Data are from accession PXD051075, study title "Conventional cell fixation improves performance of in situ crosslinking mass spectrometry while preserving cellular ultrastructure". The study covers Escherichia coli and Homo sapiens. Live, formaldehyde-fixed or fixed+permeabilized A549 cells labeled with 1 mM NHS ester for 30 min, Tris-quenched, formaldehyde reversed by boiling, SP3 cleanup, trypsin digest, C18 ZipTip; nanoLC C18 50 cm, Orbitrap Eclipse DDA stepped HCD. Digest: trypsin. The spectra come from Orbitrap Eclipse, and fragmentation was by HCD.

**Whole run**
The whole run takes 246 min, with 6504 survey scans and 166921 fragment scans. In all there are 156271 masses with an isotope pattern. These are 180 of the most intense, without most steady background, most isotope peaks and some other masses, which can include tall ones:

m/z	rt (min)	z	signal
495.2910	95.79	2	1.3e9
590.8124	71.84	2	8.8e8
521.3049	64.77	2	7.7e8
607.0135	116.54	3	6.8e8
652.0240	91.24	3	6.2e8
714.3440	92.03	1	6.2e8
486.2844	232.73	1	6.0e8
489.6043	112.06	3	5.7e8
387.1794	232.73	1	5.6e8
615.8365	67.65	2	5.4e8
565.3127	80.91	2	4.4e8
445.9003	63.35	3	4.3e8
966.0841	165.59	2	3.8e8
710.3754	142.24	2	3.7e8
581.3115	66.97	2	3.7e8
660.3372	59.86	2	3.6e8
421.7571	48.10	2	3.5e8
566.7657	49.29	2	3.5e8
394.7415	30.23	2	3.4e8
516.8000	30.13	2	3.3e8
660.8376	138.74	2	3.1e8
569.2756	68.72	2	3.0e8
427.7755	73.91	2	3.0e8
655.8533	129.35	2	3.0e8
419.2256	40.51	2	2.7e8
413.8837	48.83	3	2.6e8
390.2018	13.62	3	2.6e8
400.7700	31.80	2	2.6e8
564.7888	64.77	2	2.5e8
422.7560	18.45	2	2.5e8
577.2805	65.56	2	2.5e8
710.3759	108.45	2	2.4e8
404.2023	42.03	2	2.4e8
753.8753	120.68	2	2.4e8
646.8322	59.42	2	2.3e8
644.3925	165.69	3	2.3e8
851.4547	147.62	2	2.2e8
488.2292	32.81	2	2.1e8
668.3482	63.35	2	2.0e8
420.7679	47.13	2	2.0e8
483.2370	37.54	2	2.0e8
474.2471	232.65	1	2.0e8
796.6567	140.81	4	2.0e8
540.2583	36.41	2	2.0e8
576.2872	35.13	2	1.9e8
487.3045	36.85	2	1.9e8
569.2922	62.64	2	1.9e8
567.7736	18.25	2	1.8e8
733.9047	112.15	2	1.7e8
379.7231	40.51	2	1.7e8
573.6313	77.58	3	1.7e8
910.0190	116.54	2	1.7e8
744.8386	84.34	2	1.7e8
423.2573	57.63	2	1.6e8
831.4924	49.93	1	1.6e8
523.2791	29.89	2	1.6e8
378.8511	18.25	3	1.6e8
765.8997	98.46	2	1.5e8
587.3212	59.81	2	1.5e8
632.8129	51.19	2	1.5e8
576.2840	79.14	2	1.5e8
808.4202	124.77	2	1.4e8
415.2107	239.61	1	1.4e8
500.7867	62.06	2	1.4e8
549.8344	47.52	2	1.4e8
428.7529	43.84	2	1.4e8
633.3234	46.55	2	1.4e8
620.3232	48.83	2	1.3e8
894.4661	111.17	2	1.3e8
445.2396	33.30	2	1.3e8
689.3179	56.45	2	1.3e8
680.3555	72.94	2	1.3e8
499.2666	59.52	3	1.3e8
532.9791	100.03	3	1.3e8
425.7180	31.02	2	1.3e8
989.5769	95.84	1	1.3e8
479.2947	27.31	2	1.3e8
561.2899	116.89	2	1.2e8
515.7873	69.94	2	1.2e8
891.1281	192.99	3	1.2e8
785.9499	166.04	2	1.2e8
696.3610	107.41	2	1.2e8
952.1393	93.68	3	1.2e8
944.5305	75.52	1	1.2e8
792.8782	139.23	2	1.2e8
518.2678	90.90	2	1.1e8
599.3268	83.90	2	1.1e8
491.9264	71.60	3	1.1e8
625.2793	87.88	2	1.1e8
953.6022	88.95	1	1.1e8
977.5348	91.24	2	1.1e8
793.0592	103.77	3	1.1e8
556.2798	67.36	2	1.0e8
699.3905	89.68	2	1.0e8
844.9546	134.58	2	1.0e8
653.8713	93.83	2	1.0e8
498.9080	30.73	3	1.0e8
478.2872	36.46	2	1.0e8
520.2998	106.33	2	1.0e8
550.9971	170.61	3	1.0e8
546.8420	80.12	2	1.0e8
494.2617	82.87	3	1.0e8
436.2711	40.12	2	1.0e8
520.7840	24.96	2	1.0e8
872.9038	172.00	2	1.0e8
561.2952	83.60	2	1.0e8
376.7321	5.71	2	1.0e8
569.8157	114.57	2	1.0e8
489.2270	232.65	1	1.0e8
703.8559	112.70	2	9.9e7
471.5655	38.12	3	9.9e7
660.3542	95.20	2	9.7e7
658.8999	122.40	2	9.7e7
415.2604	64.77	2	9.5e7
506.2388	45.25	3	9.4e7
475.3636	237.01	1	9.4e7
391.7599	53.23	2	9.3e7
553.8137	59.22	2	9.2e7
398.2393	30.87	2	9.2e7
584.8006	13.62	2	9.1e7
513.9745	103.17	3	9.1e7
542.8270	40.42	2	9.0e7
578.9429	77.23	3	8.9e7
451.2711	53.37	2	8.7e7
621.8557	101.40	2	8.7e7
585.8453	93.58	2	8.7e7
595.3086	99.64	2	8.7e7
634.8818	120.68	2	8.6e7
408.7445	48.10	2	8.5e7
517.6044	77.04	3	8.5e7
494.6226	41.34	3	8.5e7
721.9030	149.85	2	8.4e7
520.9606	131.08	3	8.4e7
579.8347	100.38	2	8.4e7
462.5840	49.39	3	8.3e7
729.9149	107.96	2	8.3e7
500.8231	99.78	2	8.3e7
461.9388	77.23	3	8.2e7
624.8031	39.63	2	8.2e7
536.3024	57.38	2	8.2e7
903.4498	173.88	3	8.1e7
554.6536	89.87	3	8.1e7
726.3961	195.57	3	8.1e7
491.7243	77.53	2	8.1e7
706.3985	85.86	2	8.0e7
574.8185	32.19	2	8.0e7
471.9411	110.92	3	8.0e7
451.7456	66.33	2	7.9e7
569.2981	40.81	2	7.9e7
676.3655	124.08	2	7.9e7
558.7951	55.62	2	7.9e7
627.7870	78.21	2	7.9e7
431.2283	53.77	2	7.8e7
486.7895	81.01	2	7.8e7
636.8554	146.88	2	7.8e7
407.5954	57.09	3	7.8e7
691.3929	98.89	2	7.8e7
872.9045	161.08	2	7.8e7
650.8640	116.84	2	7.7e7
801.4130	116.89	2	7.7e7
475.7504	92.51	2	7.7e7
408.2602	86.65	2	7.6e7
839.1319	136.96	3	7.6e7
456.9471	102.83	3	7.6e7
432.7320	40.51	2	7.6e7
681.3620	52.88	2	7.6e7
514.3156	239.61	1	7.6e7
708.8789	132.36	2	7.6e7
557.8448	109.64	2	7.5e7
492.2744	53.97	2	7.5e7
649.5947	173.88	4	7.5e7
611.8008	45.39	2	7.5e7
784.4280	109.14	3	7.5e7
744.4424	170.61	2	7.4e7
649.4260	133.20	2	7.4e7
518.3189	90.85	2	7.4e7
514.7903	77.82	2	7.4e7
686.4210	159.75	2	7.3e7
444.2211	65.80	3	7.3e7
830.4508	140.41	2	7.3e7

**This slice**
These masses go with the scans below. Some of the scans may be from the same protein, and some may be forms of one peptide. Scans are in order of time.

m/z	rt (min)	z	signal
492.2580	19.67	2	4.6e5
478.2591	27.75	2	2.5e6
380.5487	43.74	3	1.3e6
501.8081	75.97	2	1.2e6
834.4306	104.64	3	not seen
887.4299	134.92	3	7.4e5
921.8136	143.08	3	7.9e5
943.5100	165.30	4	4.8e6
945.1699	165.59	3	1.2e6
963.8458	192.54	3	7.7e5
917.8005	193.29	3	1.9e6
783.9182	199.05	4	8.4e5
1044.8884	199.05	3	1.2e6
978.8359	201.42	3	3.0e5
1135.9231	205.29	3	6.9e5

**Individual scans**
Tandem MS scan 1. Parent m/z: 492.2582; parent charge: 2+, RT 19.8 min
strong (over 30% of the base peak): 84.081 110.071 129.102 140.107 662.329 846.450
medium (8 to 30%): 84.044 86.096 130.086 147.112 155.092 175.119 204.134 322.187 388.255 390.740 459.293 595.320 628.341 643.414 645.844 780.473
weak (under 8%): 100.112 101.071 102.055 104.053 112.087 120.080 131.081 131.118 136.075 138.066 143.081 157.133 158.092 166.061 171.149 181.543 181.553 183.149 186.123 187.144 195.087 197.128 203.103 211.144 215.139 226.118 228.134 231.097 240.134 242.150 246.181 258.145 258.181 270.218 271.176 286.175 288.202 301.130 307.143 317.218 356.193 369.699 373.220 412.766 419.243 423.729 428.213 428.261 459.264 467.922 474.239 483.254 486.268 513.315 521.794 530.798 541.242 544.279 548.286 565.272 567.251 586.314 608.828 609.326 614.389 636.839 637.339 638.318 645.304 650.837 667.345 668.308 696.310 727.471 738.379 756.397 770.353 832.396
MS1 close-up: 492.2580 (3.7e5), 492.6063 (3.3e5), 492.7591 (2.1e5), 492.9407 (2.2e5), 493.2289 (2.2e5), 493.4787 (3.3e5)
Fragment matches:
* 175.12 = y1
* 288.20 = y2
* 419.24 = y3
* 548.29 = y4
* 662.33 = y5
* 846.45 = y6
* 423.73 = y6^2
* 322.19 = b2
* 565.27 = b4
* 696.31 = b5
* 158.09 = y1-17
* 271.18 = y2-17
* 645.30 = y5-17
* 483.25 = precursor-18^2
* 428.21 = internal K[Propionyl]NE
* 84.04 = immonium E-18
* 86.10 = immonium L/I
* 102.06 = immonium E
* 104.05 = immonium M
* 110.07 = immonium H
* 112.09 = immonium R-17
Shortlist:
- HK[Propionyl]NEMLR (90%)

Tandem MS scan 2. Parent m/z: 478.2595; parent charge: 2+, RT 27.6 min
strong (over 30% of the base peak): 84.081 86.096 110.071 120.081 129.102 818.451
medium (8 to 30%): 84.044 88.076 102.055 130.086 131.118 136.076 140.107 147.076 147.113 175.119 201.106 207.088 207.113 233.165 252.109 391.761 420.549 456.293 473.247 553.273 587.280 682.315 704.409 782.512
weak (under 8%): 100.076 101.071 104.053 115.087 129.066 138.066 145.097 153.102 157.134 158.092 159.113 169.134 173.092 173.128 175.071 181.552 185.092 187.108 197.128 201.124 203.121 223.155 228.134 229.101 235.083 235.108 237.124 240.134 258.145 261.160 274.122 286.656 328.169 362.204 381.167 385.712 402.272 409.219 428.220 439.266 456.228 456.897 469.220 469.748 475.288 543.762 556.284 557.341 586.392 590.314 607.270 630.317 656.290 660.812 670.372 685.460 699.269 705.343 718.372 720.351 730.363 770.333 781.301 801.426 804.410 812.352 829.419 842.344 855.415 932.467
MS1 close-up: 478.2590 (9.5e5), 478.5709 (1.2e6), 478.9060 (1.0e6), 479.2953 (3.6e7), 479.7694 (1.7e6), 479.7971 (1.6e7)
Fragment matches:
* 175.12 = y1
* 456.29 = y4
* 557.34 = y5
* 704.41 = y6
* 818.45 = y7
* 252.11 = b2
* 158.09 = y1-17
* 439.27 = y4-17
* 801.43 = y7-17
* 235.08 = b2-17
* 381.17 = b3-18
* 469.75 = precursor-17^2
* 86.10 = immonium L/I
* 110.07 = immonium H
* 120.08 = immonium F
Shortlist:
- HNFTPLAR (99%)
Likely interfering peptide: IFSGSSHQDLSQK/3 at m/z 478.57, with y1 147.11, b2 261.16, y3 362.20, y4 475.29, y5 590.31, y6 718.37

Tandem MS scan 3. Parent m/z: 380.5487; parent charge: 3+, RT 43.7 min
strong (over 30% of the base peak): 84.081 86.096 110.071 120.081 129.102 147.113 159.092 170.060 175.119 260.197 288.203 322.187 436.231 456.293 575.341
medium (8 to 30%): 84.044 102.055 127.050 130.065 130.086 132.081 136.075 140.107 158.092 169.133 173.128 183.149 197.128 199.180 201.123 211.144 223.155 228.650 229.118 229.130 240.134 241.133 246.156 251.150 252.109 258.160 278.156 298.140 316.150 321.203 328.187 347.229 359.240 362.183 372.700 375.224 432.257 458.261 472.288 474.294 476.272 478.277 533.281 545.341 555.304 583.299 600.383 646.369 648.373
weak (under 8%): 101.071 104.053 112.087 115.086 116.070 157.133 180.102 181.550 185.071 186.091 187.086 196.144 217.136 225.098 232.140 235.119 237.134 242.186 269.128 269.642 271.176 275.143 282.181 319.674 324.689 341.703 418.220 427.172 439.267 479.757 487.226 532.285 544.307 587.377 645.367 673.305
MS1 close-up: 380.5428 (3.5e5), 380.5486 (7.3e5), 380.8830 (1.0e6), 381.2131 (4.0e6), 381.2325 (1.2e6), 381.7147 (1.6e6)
Compared with scan 2, the neutral mass is about 184.12 Da heavier. The peaks in common include scan 2's y1 and y4. Moved by the same mass: that scan's b2 to 436.23 (b3 here).
Fragment matches:
* 175.12 = y1
* 246.16 = y2
* 359.24 = y3
* 456.29 = y4
* 228.65 = y4^2
* 322.19 = b2
* 436.23 = b3
* 583.30 = b4
* 158.09 = y1-17
* 229.13 = y2-17
* 439.27 = y4-17
* 418.22 = b3-18
* 157.13 = a1
* 555.30 = a4
* 282.18 = internal PLA
* 86.10 = immonium L/I
* 110.07 = immonium H
* 112.09 = immonium R-17
* 120.08 = immonium F
Shortlist:
- K[Propionyl]HNFTPLAR (85%)

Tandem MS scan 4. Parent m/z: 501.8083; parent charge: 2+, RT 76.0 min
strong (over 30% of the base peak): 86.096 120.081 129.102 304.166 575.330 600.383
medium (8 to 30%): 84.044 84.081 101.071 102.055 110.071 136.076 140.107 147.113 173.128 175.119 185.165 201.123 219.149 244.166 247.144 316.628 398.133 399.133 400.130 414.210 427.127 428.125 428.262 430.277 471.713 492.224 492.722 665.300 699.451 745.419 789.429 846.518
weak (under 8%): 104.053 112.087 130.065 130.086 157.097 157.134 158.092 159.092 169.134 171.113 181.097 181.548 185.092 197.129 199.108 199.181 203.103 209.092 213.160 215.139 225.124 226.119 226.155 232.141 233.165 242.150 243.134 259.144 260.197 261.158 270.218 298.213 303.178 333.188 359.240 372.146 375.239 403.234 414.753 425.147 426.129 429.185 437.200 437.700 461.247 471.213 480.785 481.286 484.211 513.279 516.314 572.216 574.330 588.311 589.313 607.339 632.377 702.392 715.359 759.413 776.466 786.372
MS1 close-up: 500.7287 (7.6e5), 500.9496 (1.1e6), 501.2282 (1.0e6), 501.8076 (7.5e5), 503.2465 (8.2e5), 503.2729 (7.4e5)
Fragment matches:
* 175.12 = y1
* 359.24 = y2
* 430.28 = y3
* 600.38 = y5
* 699.45 = y6
* 846.52 = y7
* 157.10 = b2
* 304.17 = b3
* 403.23 = b4
* 414.75 = b8^2
* 158.09 = y1-17
* 129.10 = a2
* 375.24 = a4
* 242.15 = internal VAA
* 112.09 = immonium R-17
* 120.08 = immonium F
Shortlist:
- GVFVVAAK[Propionyl]R (90%)

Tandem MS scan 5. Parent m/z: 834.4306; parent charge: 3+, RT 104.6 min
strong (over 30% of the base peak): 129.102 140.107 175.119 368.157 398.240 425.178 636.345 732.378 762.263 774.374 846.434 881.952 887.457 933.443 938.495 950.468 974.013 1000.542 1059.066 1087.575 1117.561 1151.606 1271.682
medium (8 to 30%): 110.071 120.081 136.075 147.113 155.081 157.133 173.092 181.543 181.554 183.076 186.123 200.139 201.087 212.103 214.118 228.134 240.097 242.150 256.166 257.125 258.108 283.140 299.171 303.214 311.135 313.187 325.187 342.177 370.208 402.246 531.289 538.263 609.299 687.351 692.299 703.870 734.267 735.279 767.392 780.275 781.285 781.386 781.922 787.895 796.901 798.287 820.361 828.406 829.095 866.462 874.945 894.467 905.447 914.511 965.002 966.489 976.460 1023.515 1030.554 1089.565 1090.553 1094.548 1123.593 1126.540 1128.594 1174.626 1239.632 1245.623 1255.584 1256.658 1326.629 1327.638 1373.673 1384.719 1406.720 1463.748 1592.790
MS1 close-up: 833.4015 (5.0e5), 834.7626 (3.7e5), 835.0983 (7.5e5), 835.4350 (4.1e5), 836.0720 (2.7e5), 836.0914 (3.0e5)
Fragment matches:
* 175.12 = y1
* 402.25 = y3
* 531.29 = y4
* 774.37 = y6
* 887.46 = y7
* 1000.54 = y8
* 1128.59 = y9
* 1256.66 = y10
* 1384.72 = y11
* 692.30 = b5
* 820.36 = b6
* 933.44 = b7
* 1117.56 = b8
* 1245.62 = b9
* 1373.67 = b10
* 687.35 = b10^2
* 1239.63 = y10-17
* 905.45 = a7
* 1089.57 = a8
* 136.08 = immonium Y
Shortlist:
- QRYEDQLK[Propionyl]QQQLLNEENLR (90%)

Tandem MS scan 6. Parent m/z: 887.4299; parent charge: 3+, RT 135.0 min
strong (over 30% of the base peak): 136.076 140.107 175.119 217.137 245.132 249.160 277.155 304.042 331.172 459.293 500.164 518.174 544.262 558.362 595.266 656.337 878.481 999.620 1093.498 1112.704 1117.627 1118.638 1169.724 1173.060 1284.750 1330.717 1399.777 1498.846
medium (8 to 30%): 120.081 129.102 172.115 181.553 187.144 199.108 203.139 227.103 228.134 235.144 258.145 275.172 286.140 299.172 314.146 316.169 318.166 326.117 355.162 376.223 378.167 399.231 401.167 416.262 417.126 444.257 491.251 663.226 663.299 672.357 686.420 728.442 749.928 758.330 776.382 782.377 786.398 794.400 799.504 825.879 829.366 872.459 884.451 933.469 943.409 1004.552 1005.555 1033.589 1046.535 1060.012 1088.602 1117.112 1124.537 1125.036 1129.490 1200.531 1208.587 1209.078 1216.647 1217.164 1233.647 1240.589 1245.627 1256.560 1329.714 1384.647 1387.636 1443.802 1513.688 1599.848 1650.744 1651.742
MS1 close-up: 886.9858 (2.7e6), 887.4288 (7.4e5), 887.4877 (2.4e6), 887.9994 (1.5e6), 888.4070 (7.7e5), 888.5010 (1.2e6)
Fragment matches:
* 175.12 = y1
* 595.27 = y4
* 758.33 = y5
* 829.37 = y6
* 943.41 = y7
* 1129.49 = y8
* 1200.53 = y9
* 1384.65 = y10
* 1513.69 = y11
* 1650.74 = y12
* 825.88 = y12^2
* 1060.01 = y17^2
* 1124.54 = y18^2
* 1173.06 = y19^2
* 782.38 = y19^3
* 1208.59 = y20^2
* 245.13 = b2
* 316.17 = b3
* 217.14 = a2
* 299.17 = internal ALN
* 355.16 = internal APEG
* 136.08 = immonium Y
* 1125.04 = y18^2+i
* 1651.74 = y12+i
Shortlist:
- MLAPEGALNIHEK[Propionyl]AWNAYPYC[Carbamidomethyl]R (90%)

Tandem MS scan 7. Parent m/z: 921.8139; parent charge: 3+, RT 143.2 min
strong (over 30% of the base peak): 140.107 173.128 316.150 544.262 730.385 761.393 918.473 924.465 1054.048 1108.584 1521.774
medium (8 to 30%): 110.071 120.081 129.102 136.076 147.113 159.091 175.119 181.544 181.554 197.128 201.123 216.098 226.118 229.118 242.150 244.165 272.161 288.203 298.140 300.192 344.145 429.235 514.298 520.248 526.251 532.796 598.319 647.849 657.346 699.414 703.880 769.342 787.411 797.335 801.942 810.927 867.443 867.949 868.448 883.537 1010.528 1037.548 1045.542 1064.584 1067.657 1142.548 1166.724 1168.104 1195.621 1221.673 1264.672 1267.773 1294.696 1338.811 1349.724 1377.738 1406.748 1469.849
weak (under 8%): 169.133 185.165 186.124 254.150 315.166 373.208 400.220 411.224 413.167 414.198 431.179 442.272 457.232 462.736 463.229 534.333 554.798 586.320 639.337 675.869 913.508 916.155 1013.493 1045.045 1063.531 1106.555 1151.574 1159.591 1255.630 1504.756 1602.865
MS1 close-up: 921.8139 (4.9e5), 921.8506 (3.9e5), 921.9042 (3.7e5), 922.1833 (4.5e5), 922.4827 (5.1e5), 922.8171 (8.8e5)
Fragment matches:
* 175.12 = y1
* 463.23 = y5
* 520.25 = y6
* 730.39 = y8
* 867.44 = y9
* 924.47 = y10
* 462.74 = y10^2
* 1037.55 = y11
* 1108.58 = y12
* 554.80 = y12^2
* 1221.67 = y13
* 1349.72 = y15
* 1406.75 = y16
* 703.88 = y16^2
* 1054.05 = y22^2
* 1168.10 = y24^2
* 201.12 = b2
* 316.15 = b3
* 429.24 = b4
* 544.26 = b5
* 657.35 = b6
* 1045.05 = y22-18^2
* 1045.54 = y22-17^2
* 1159.59 = y24-17^2
* 298.14 = b3-18
* 411.22 = b4-18
* 526.25 = b5-18
* 639.34 = b6-18
* 173.13 = a2
* 216.10 = internal TN
* 229.12 = internal LD
* 242.15 = internal GAI
* 315.17 = internal TNV
* 344.15 = internal DLD
* 457.23 = internal LDLD
* 110.07 = immonium H
Shortlist:
- SLDLDISK[Carbamidomethyl]TNVNGGAIALGHPLGGSGSR (70%)

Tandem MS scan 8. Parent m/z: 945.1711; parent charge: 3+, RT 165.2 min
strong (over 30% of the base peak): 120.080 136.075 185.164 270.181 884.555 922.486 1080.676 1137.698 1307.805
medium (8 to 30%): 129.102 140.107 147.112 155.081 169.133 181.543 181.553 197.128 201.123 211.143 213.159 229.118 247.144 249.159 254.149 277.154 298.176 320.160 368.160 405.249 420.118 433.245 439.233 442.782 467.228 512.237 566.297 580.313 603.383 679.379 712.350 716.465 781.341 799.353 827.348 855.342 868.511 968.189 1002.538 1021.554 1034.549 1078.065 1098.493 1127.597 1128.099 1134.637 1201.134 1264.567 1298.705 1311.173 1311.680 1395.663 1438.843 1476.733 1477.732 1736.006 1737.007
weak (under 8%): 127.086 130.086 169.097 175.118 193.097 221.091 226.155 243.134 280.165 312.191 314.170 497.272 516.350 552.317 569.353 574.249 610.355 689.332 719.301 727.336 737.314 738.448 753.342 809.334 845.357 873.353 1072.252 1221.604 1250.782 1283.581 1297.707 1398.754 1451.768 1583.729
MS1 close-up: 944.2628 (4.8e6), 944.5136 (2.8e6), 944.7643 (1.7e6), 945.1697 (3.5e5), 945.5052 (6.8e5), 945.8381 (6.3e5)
Fragment matches:
* 147.11 = y1
* 516.35 = y5
* 603.38 = y6
* 716.47 = y7
* 884.56 = y9
* 442.78 = y9^2
* 1080.68 = y11
* 1137.70 = y12
* 569.35 = y12^2
* 1250.78 = y13
* 1307.81 = y14
* 1438.84 = y15
* 1736.01 = y18
* 868.51 = y18^2
* 1034.55 = y21^2
* 1078.07 = y22^2
* 1127.60 = y23^2
* 1201.13 = y24^2
* 1311.17 = y26^2
* 213.16 = b2
* 270.18 = b3
* 433.25 = b4
* 580.31 = b5
* 679.38 = b6
* 1098.49 = b10
* 1395.66 = b13
* 1583.73 = b15
* 129.10 = y1-18
* 130.09 = y1-17
* 1264.57 = b12-18
* 185.16 = a2
* 405.25 = a4
* 552.32 = a5
* 127.09 = internal GP-28
* 155.08 = internal GP
* 169.10 = internal PA
* 169.13 = internal PV-28
* 193.10 = internal GY-28
* 197.13 = internal PV
* 201.12 = internal SI
* 221.09 = internal GY
* 247.14 = internal FV
* 254.15 = internal GPV
* 280.17 = internal PSI-18
* 298.18 = internal PSI
* 320.16 = internal VGY
* 368.16 = internal GYF
* 420.12 = internal SGC[Carbamidomethyl]D
* 467.23 = internal VGYF
* 497.27 = internal PAISGA
* 120.08 = immonium F
* 136.08 = immonium Y
* 1128.10 = y23^2+i
* 1311.68 = y26^2+i
* 1737.01 = y18+i
Shortlist:
- IVGYFVSGC[Carbamidomethyl]DPSIMGIGPVPAISGALKK (99%)

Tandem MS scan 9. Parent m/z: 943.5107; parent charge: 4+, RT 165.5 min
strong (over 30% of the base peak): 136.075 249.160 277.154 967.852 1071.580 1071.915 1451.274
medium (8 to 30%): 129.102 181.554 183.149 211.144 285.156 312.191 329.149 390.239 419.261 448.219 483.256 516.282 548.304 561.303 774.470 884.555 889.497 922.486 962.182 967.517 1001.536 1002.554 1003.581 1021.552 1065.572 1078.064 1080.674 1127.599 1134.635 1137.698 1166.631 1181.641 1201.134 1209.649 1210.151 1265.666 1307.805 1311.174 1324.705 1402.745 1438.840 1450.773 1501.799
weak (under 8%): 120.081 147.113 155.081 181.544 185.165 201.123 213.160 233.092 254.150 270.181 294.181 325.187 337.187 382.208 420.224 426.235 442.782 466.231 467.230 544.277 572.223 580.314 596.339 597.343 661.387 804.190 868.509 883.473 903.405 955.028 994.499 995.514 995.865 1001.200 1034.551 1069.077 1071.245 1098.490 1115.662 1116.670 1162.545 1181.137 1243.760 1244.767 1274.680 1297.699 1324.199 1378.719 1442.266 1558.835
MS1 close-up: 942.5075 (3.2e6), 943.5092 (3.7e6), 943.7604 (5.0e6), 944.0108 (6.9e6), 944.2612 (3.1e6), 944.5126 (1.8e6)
Fragment matches:
* 147.11 = y1
* 884.56 = y9
* 442.78 = y9^2
* 1080.67 = y11
* 1137.70 = y12
* 1307.81 = y14
* 1438.84 = y15
* 868.51 = y18^2
* 1034.55 = y21^2
* 1078.06 = y22^2
* 1127.60 = y23^2
* 1201.13 = y24^2
* 1311.17 = y26^2
* 129.10 = y1-18
* 120.08 = immonium F
* 136.08 = immonium Y
Shortlist:
- HNFTPLARIVGYFVSGC[Carbamidomethyl]DPSIMGIGPVPAISGALKK with an M+1 precursor (80%)
- HN[Deamidated]FTPLARIVGYFVSGC[Carbamidomethyl]DPSIMGIGPVPAISGALKK (10%)
The 1 Da shift has two readings: isotope or deamidation.

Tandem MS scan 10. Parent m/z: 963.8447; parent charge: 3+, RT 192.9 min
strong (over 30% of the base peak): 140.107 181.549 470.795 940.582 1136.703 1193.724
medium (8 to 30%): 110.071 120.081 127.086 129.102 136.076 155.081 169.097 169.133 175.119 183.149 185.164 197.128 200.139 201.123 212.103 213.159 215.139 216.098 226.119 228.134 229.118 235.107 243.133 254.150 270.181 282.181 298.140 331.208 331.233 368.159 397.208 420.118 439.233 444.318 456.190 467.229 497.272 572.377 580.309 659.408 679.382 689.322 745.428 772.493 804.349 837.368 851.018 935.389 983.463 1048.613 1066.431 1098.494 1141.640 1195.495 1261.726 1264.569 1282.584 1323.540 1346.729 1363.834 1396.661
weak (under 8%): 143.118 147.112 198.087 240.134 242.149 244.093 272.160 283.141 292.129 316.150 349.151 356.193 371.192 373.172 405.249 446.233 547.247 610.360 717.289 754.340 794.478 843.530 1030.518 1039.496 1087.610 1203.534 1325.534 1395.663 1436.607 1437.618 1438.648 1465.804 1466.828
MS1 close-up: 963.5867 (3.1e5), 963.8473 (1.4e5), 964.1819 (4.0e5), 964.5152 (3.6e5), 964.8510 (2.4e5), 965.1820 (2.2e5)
Against scan 8, the neutral mass is about 56.02 Da heavier. The peaks in common include scan 8's b2, b3, b5, b6, b10, b13 and y1. Shifted by that mass, divided by the ion's charge: that scan's y5 to 572.38, y6 to 659.41, y7 to 772.49, y9 to 940.58, y9^2 to 470.80.
Fragment matches:
* 147.11 = y1
* 331.23 = y2
* 444.32 = y3
* 572.38 = y5
* 659.41 = y6
* 772.49 = y7
* 843.53 = y8
* 940.58 = y9
* 470.80 = y9^2
* 1136.70 = y11
* 1193.72 = y12
* 1363.83 = y14
* 213.16 = b2
* 270.18 = b3
* 580.31 = b5
* 679.38 = b6
* 983.46 = b9
* 1098.49 = b10
* 1282.58 = b12
* 1395.66 = b13
* 129.10 = y1-18
* 1264.57 = b12-18
* 185.16 = a2
* 198.09 = internal SGA-18
* 216.10 = internal SGA
* 228.13 = internal GIG
* 242.15 = internal GAL
* 254.15 = internal GPV
* 272.16 = internal AIS
* 282.18 = internal PAI
* 368.16 = internal GYF
* 420.12 = internal SGC[Carbamidomethyl]D
* 467.23 = internal VGYF
* 497.27 = internal PAISGA
* 120.08 = immonium F
* 136.08 = immonium Y
Shortlist:
- IVGYFVSGC[Carbamidomethyl]DPSIMGIGPVPAISGALK[Propionyl]K (90%)

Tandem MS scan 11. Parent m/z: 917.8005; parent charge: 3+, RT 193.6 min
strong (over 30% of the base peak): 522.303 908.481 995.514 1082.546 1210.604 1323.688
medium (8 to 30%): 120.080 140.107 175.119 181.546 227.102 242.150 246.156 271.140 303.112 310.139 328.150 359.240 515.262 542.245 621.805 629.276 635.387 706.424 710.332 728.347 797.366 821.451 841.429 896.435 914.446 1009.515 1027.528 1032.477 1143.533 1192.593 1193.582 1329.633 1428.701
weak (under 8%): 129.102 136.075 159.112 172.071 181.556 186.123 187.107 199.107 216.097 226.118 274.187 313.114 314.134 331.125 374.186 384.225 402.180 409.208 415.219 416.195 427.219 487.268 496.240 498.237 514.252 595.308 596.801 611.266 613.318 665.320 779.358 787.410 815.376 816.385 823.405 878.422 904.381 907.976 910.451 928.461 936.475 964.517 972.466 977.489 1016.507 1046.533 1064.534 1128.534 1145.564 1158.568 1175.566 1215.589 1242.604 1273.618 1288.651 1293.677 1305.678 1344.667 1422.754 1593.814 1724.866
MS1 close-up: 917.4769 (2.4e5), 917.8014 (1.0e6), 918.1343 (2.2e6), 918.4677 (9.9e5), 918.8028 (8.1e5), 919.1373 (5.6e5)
Fragment matches:
* 175.12 = y1
* 246.16 = y2
* 359.24 = y3
* 522.30 = y4
* 635.39 = y5
* 706.42 = y6
* 821.45 = y7
* 908.48 = y8
* 995.51 = y9
* 1082.55 = y10
* 1210.60 = y11
* 1323.69 = y12
* 1422.75 = y13
* 1593.81 = y15
* 1724.87 = y16
* 187.11 = b2
* 514.25 = b5
* 613.32 = b6
* 728.35 = b7
* 815.38 = b8
* 914.45 = b9
* 1027.53 = b10
* 1158.57 = b11
* 1215.59 = b12
* 1329.63 = b13
* 1428.70 = b14
* 1064.53 = y10-18
* 1192.59 = y11-18
* 1193.58 = y11-17
* 596.80 = y11-18^2
* 1305.68 = y12-18
* 496.24 = b5-18
* 595.31 = b6-18
* 710.33 = b7-18
* 797.37 = b8-18
* 896.44 = b9-18
* 1009.52 = b10-18
* 159.11 = a2
* 172.07 = internal GN
* 199.11 = internal PE-28
* 216.10 = internal QS
* 227.10 = internal PE
* 242.15 = internal LQ
* 271.14 = internal GNV
* 303.11 = internal MGN
* 310.14 = internal PET-18
* 314.13 = internal SPE
* 328.15 = internal PET
* 384.23 = internal GNVL
* 402.18 = internal MGNV
* 415.22 = internal DSVI
* 416.20 = internal IMGN
* 427.22 = internal PETV
* 542.25 = internal PETVD
* 629.28 = internal PETVDS
* 136.08 = immonium Y
Shortlist:
- VSPETVDSVIMGNVLQSSSDAIYLAR (99%)

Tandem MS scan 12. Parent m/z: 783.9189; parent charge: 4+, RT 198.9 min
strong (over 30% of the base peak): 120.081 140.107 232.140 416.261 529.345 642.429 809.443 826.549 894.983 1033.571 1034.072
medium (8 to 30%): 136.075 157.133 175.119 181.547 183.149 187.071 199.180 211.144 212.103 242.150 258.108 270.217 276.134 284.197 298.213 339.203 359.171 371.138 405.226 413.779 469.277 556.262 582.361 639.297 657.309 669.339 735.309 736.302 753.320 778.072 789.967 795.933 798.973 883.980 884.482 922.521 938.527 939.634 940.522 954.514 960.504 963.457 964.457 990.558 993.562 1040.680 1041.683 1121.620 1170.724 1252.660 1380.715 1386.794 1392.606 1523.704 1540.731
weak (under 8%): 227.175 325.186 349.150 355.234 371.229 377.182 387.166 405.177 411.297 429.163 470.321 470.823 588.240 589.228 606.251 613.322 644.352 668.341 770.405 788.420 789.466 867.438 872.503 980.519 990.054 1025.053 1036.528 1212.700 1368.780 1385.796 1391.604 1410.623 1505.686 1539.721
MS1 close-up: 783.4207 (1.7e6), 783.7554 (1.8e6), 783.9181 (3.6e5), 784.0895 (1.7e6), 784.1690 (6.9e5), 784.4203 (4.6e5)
Fragment matches:
* 175.12 = y1
* 232.14 = y2
* 613.32 = y5
* 809.44 = y7
* 405.23 = y7^2
* 922.52 = y8
* 993.56 = y9
* 1121.62 = y10
* 1252.66 = y11
* 1380.72 = y12
* 795.93 = y14^2
* 894.98 = y16^2
* 960.50 = y17^2
* 227.18 = b2
* 355.23 = b3
* 469.28 = b4
* 582.36 = b5
* 938.53 = b9
* 199.18 = a2
* 276.13 = internal AGF
* 339.20 = internal PIQ
* 668.34 = internal PTPIQM
* 669.34 = internal PIQMQA
* 120.08 = immonium F
Shortlist:
- LLQNILDAGFQMPTPIQMQAIPVMLHGR (99%)

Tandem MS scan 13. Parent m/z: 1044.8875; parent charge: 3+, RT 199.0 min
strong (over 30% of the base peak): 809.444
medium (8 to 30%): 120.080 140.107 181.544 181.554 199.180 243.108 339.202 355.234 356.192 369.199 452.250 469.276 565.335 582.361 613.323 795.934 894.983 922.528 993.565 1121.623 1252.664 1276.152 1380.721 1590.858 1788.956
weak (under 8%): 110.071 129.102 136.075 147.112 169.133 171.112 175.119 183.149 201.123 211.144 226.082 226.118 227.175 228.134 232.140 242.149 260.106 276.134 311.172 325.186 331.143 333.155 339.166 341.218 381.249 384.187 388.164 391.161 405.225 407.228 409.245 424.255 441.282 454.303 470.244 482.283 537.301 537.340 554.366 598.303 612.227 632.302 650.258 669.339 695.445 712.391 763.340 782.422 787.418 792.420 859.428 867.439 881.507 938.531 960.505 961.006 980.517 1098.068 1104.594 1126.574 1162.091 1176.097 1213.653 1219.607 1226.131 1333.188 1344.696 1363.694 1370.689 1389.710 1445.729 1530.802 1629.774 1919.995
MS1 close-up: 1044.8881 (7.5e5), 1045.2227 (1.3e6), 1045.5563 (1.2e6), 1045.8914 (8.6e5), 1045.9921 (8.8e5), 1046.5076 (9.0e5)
Same neutral mass as scan 12, at another charge and at about the same time. The peaks in common include scan 12's y8, y9, y10, y11, y12, y14^2, y16^2 and y17^2.
Fragment matches:
* 175.12 = y1
* 232.14 = y2
* 369.20 = y3
* 482.28 = y4
* 613.32 = y5
* 712.39 = y6
* 809.44 = y7
* 405.23 = y7^2
* 922.53 = y8
* 993.57 = y9
* 1121.62 = y10
* 1252.66 = y11
* 1380.72 = y12
* 1590.86 = y14
* 795.93 = y14^2
* 1788.96 = y16
* 894.98 = y16^2
* 1920.00 = y17
* 960.51 = y17^2
* 1098.07 = y19^2
* 1126.57 = y20^2
* 1162.09 = y21^2
* 1219.61 = y22^2
* 1276.15 = y23^2
* 1389.71 = y25^2
* 227.18 = b2
* 355.23 = b3
* 469.28 = b4
* 582.36 = b5
* 695.45 = b6
* 881.51 = b8
* 938.53 = b9
* 1213.65 = b11
* 1344.70 = b12
* 792.42 = y7-17
* 1104.59 = y10-17
* 1363.69 = y12-17
* 787.42 = y14-17^2
* 452.25 = b4-17
* 565.34 = b5-17
* 199.18 = a2
* 441.28 = a4
* 554.37 = a5
* 183.15 = internal PI-28
* 211.14 = internal PI
* 228.13 = internal NI
* 242.15 = internal LQ
* 243.11 = internal QN
* 260.11 = internal QM
* 276.13 = internal FQ
* 331.14 = internal MQA
* 333.16 = internal GFQ
* 339.20 = internal PIQ
* 341.22 = internal NIL
* 356.19 = internal LQN
* 381.25 = internal AIPV
* 388.16 = internal QMQ
* 391.16 = internal DAGF
* 409.25 = internal PTPI
* 470.24 = internal PIQM
* 537.30 = internal PTPIQ
* 598.30 = internal PIQMQ
* 669.34 = internal PIQMQA
* 110.07 = immonium H
* 120.08 = immonium F
* 961.01 = y17^2+i
Shortlist:
- LLQNILDAGFQMPTPIQMQAIPVMLHGR (99%)

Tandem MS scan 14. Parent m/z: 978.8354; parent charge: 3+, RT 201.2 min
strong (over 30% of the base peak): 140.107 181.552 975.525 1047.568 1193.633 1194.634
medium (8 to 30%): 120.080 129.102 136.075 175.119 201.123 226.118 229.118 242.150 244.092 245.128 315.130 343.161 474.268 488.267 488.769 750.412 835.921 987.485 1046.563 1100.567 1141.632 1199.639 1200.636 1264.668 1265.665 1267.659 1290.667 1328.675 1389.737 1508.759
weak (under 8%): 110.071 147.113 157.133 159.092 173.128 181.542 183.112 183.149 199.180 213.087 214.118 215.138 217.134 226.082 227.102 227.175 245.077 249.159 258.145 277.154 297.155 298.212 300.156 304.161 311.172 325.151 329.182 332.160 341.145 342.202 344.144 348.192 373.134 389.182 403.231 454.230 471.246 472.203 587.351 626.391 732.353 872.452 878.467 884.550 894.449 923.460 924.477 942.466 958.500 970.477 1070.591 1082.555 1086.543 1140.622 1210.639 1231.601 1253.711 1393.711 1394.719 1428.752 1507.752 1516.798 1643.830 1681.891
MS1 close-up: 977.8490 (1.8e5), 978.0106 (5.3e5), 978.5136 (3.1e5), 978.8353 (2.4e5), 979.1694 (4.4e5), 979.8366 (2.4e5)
Fragment matches:
* 175.12 = y1
* 304.16 = y2
* 403.23 = y3
* 474.27 = y4
* 587.35 = y5
* 750.41 = y6
* 878.47 = y7
* 975.53 = y8
* 488.27 = y8^2
* 1046.56 = y9
* 1193.63 = y10
* 1264.67 = y11
* 1393.71 = y12
* 1507.75 = y13
* 242.15 = b3
* 329.18 = b4
* 626.39 = b6
* 872.45 = b8
* 987.49 = b9
* 1100.57 = b10
* 1199.64 = b11
* 1328.68 = b12
* 835.92 = b15^2
* 958.50 = y8-17
* 1394.72 = y24-18^2
* 311.17 = b4-18
* 1082.56 = b10-18
* 258.15 = internal GLS
* 297.16 = internal APQ
* 300.16 = internal AVE
* 315.13 = internal NEA
* 325.15 = internal EVN-18
* 342.20 = internal LVE
* 343.16 = internal EVN
* 348.19 = internal YLA
* 389.18 = internal PQY
* 472.20 = internal EVNE
* 120.08 = immonium F
* 136.08 = immonium Y
* 488.77 = y8^2+i
* 1047.57 = y9+i
* 1194.63 = y10+i
* 1200.64 = b11+i
* 1508.76 = y13+i
Shortlist:
- AGLSLK[Propionyl]DMDLVEVNEAFAPQYLAVER (90%)

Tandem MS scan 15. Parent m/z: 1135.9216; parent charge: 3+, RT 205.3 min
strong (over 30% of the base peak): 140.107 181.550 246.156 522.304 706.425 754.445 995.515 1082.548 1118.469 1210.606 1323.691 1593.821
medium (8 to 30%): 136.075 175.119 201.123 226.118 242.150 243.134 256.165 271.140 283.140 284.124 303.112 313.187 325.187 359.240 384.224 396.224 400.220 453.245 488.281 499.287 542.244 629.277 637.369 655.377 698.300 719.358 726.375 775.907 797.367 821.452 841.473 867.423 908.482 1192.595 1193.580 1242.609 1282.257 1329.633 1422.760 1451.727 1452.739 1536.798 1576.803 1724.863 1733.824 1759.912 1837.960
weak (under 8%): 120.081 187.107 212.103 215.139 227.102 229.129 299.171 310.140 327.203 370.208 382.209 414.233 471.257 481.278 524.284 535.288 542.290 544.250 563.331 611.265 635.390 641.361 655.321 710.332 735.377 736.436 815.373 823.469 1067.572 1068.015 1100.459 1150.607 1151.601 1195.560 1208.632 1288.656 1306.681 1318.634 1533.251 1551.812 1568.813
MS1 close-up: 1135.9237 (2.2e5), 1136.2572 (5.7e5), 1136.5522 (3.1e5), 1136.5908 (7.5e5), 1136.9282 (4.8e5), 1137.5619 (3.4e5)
Against scan 11, the neutral mass is about 654.36 Da heavier. The peaks in common include scan 11's y8, y9, y10, y11, y12, y13, y15 and y16. Shifted by that mass: that scan's b2 to 841.47 (b9 here), b9 to 1568.81 (b16 here).
Fragment matches:
* 175.12 = y1
* 246.16 = y2
* 359.24 = y3
* 522.30 = y4
* 635.39 = y5
* 706.43 = y6
* 821.45 = y7
* 908.48 = y8
* 995.52 = y9
* 1082.55 = y10
* 1210.61 = y11
* 1323.69 = y12
* 1422.76 = y13
* 1536.80 = y14
* 1593.82 = y15
* 1724.86 = y16
* 1837.96 = y17
* 256.17 = b3
* 414.23 = b5
* 471.26 = b6
* 655.38 = b7
* 754.45 = b8
* 841.47 = b9
* 1067.57 = b11
* 735.38 = b15^2
* 1568.81 = b16
* 229.13 = y2-17
* 1192.60 = y11-18
* 1193.58 = y11-17
* 1576.80 = y15-17
* 325.19 = b4-18
* 396.22 = b5-18
* 453.25 = b6-18
* 637.37 = b7-18
* 736.44 = b8-18
* 823.47 = b9-18
* 1150.61 = b12-18
* 1151.60 = b12-17
* 1451.73 = b15-18
* 726.38 = b15-18^2
* 775.91 = b16-18^2
* 187.11 = internal VS
* 201.12 = internal LS
* 227.10 = internal PE
* 242.15 = internal GK[Propionyl]
* 271.14 = internal GNV
* 303.11 = internal MGN
* 313.19 = internal AGK[Propionyl]
* 327.20 = internal NVL
* 384.22 = internal GNVL
* 400.22 = internal SAGK[Propionyl]
* 542.24 = internal PETVD
* 629.28 = internal PETVDS
* 136.08 = immonium Y
* 1452.74 = b15-18+i
Shortlist:
- AALSAGK[Propionyl]VSPETVDSVIMGNVLQSSSDAIYLAR (90%)

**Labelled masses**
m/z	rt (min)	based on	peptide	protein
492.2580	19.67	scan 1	HK[Propionyl]NEMLR	ATAD3A (or a close relative)
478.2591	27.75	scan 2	HNFTPLAR	ACAA2
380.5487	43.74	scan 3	K[Propionyl]HNFTPLAR	ACAA2
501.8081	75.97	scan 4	GVFVVAAK[Propionyl]R	ACAA2
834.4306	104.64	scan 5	QRYEDQLK[Propionyl]QQQLLNEENLR	ATAD3A (or a close relative)
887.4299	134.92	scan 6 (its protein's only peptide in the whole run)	MLAPEGALNIHEK[Propionyl]AWNAYPYC[Carbamidomethyl]R	PITPNA (rests on one peptide)
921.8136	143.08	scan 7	SLDLDISK[Carbamidomethyl]TNVNGGAIALGHPLGGSGSR (uncertain)	ACAA2, if the peptide is right
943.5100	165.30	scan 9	HNFTPLARIVGYFVSGC[Carbamidomethyl]DPSIMGIGPVPAISGALKK with an M+1 precursor (uncertain)	ACAA2
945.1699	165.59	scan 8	IVGYFVSGC[Carbamidomethyl]DPSIMGIGPVPAISGALKK	ACAA2
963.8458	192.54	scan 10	IVGYFVSGC[Carbamidomethyl]DPSIMGIGPVPAISGALK[Propionyl]K	ACAA2
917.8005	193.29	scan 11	VSPETVDSVIMGNVLQSSSDAIYLAR	ACAA2
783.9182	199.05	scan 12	LLQNILDAGFQMPTPIQMQAIPVMLHGR	DDX52
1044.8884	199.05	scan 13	LLQNILDAGFQMPTPIQMQAIPVMLHGR	DDX52
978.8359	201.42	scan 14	AGLSLK[Propionyl]DMDLVEVNEAFAPQYLAVER	ACAA2
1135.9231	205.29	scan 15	AALSAGK[Propionyl]VSPETVDSVIMGNVLQSSSDAIYLAR	ACAA2

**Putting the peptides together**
- Scans 1 and 5: 2 peptides of ATPase family AAA domain-containing protein 3A (ATAD3A, Q9NVI7). These scans cover residues 139-157 and 182-188 of its 586 residues. Each could also come from a close relative.
- Scans 2, 3, 4, 8, 9, 10, 11, 14 and 15: 8 peptides of 3-ketoacyl-CoA thiolase, mitochondrial (ACAA2, P42765). These scans cover residues 6-14, 39-71 and 270-332 of its 397 residues. Scan 7 may belong here too.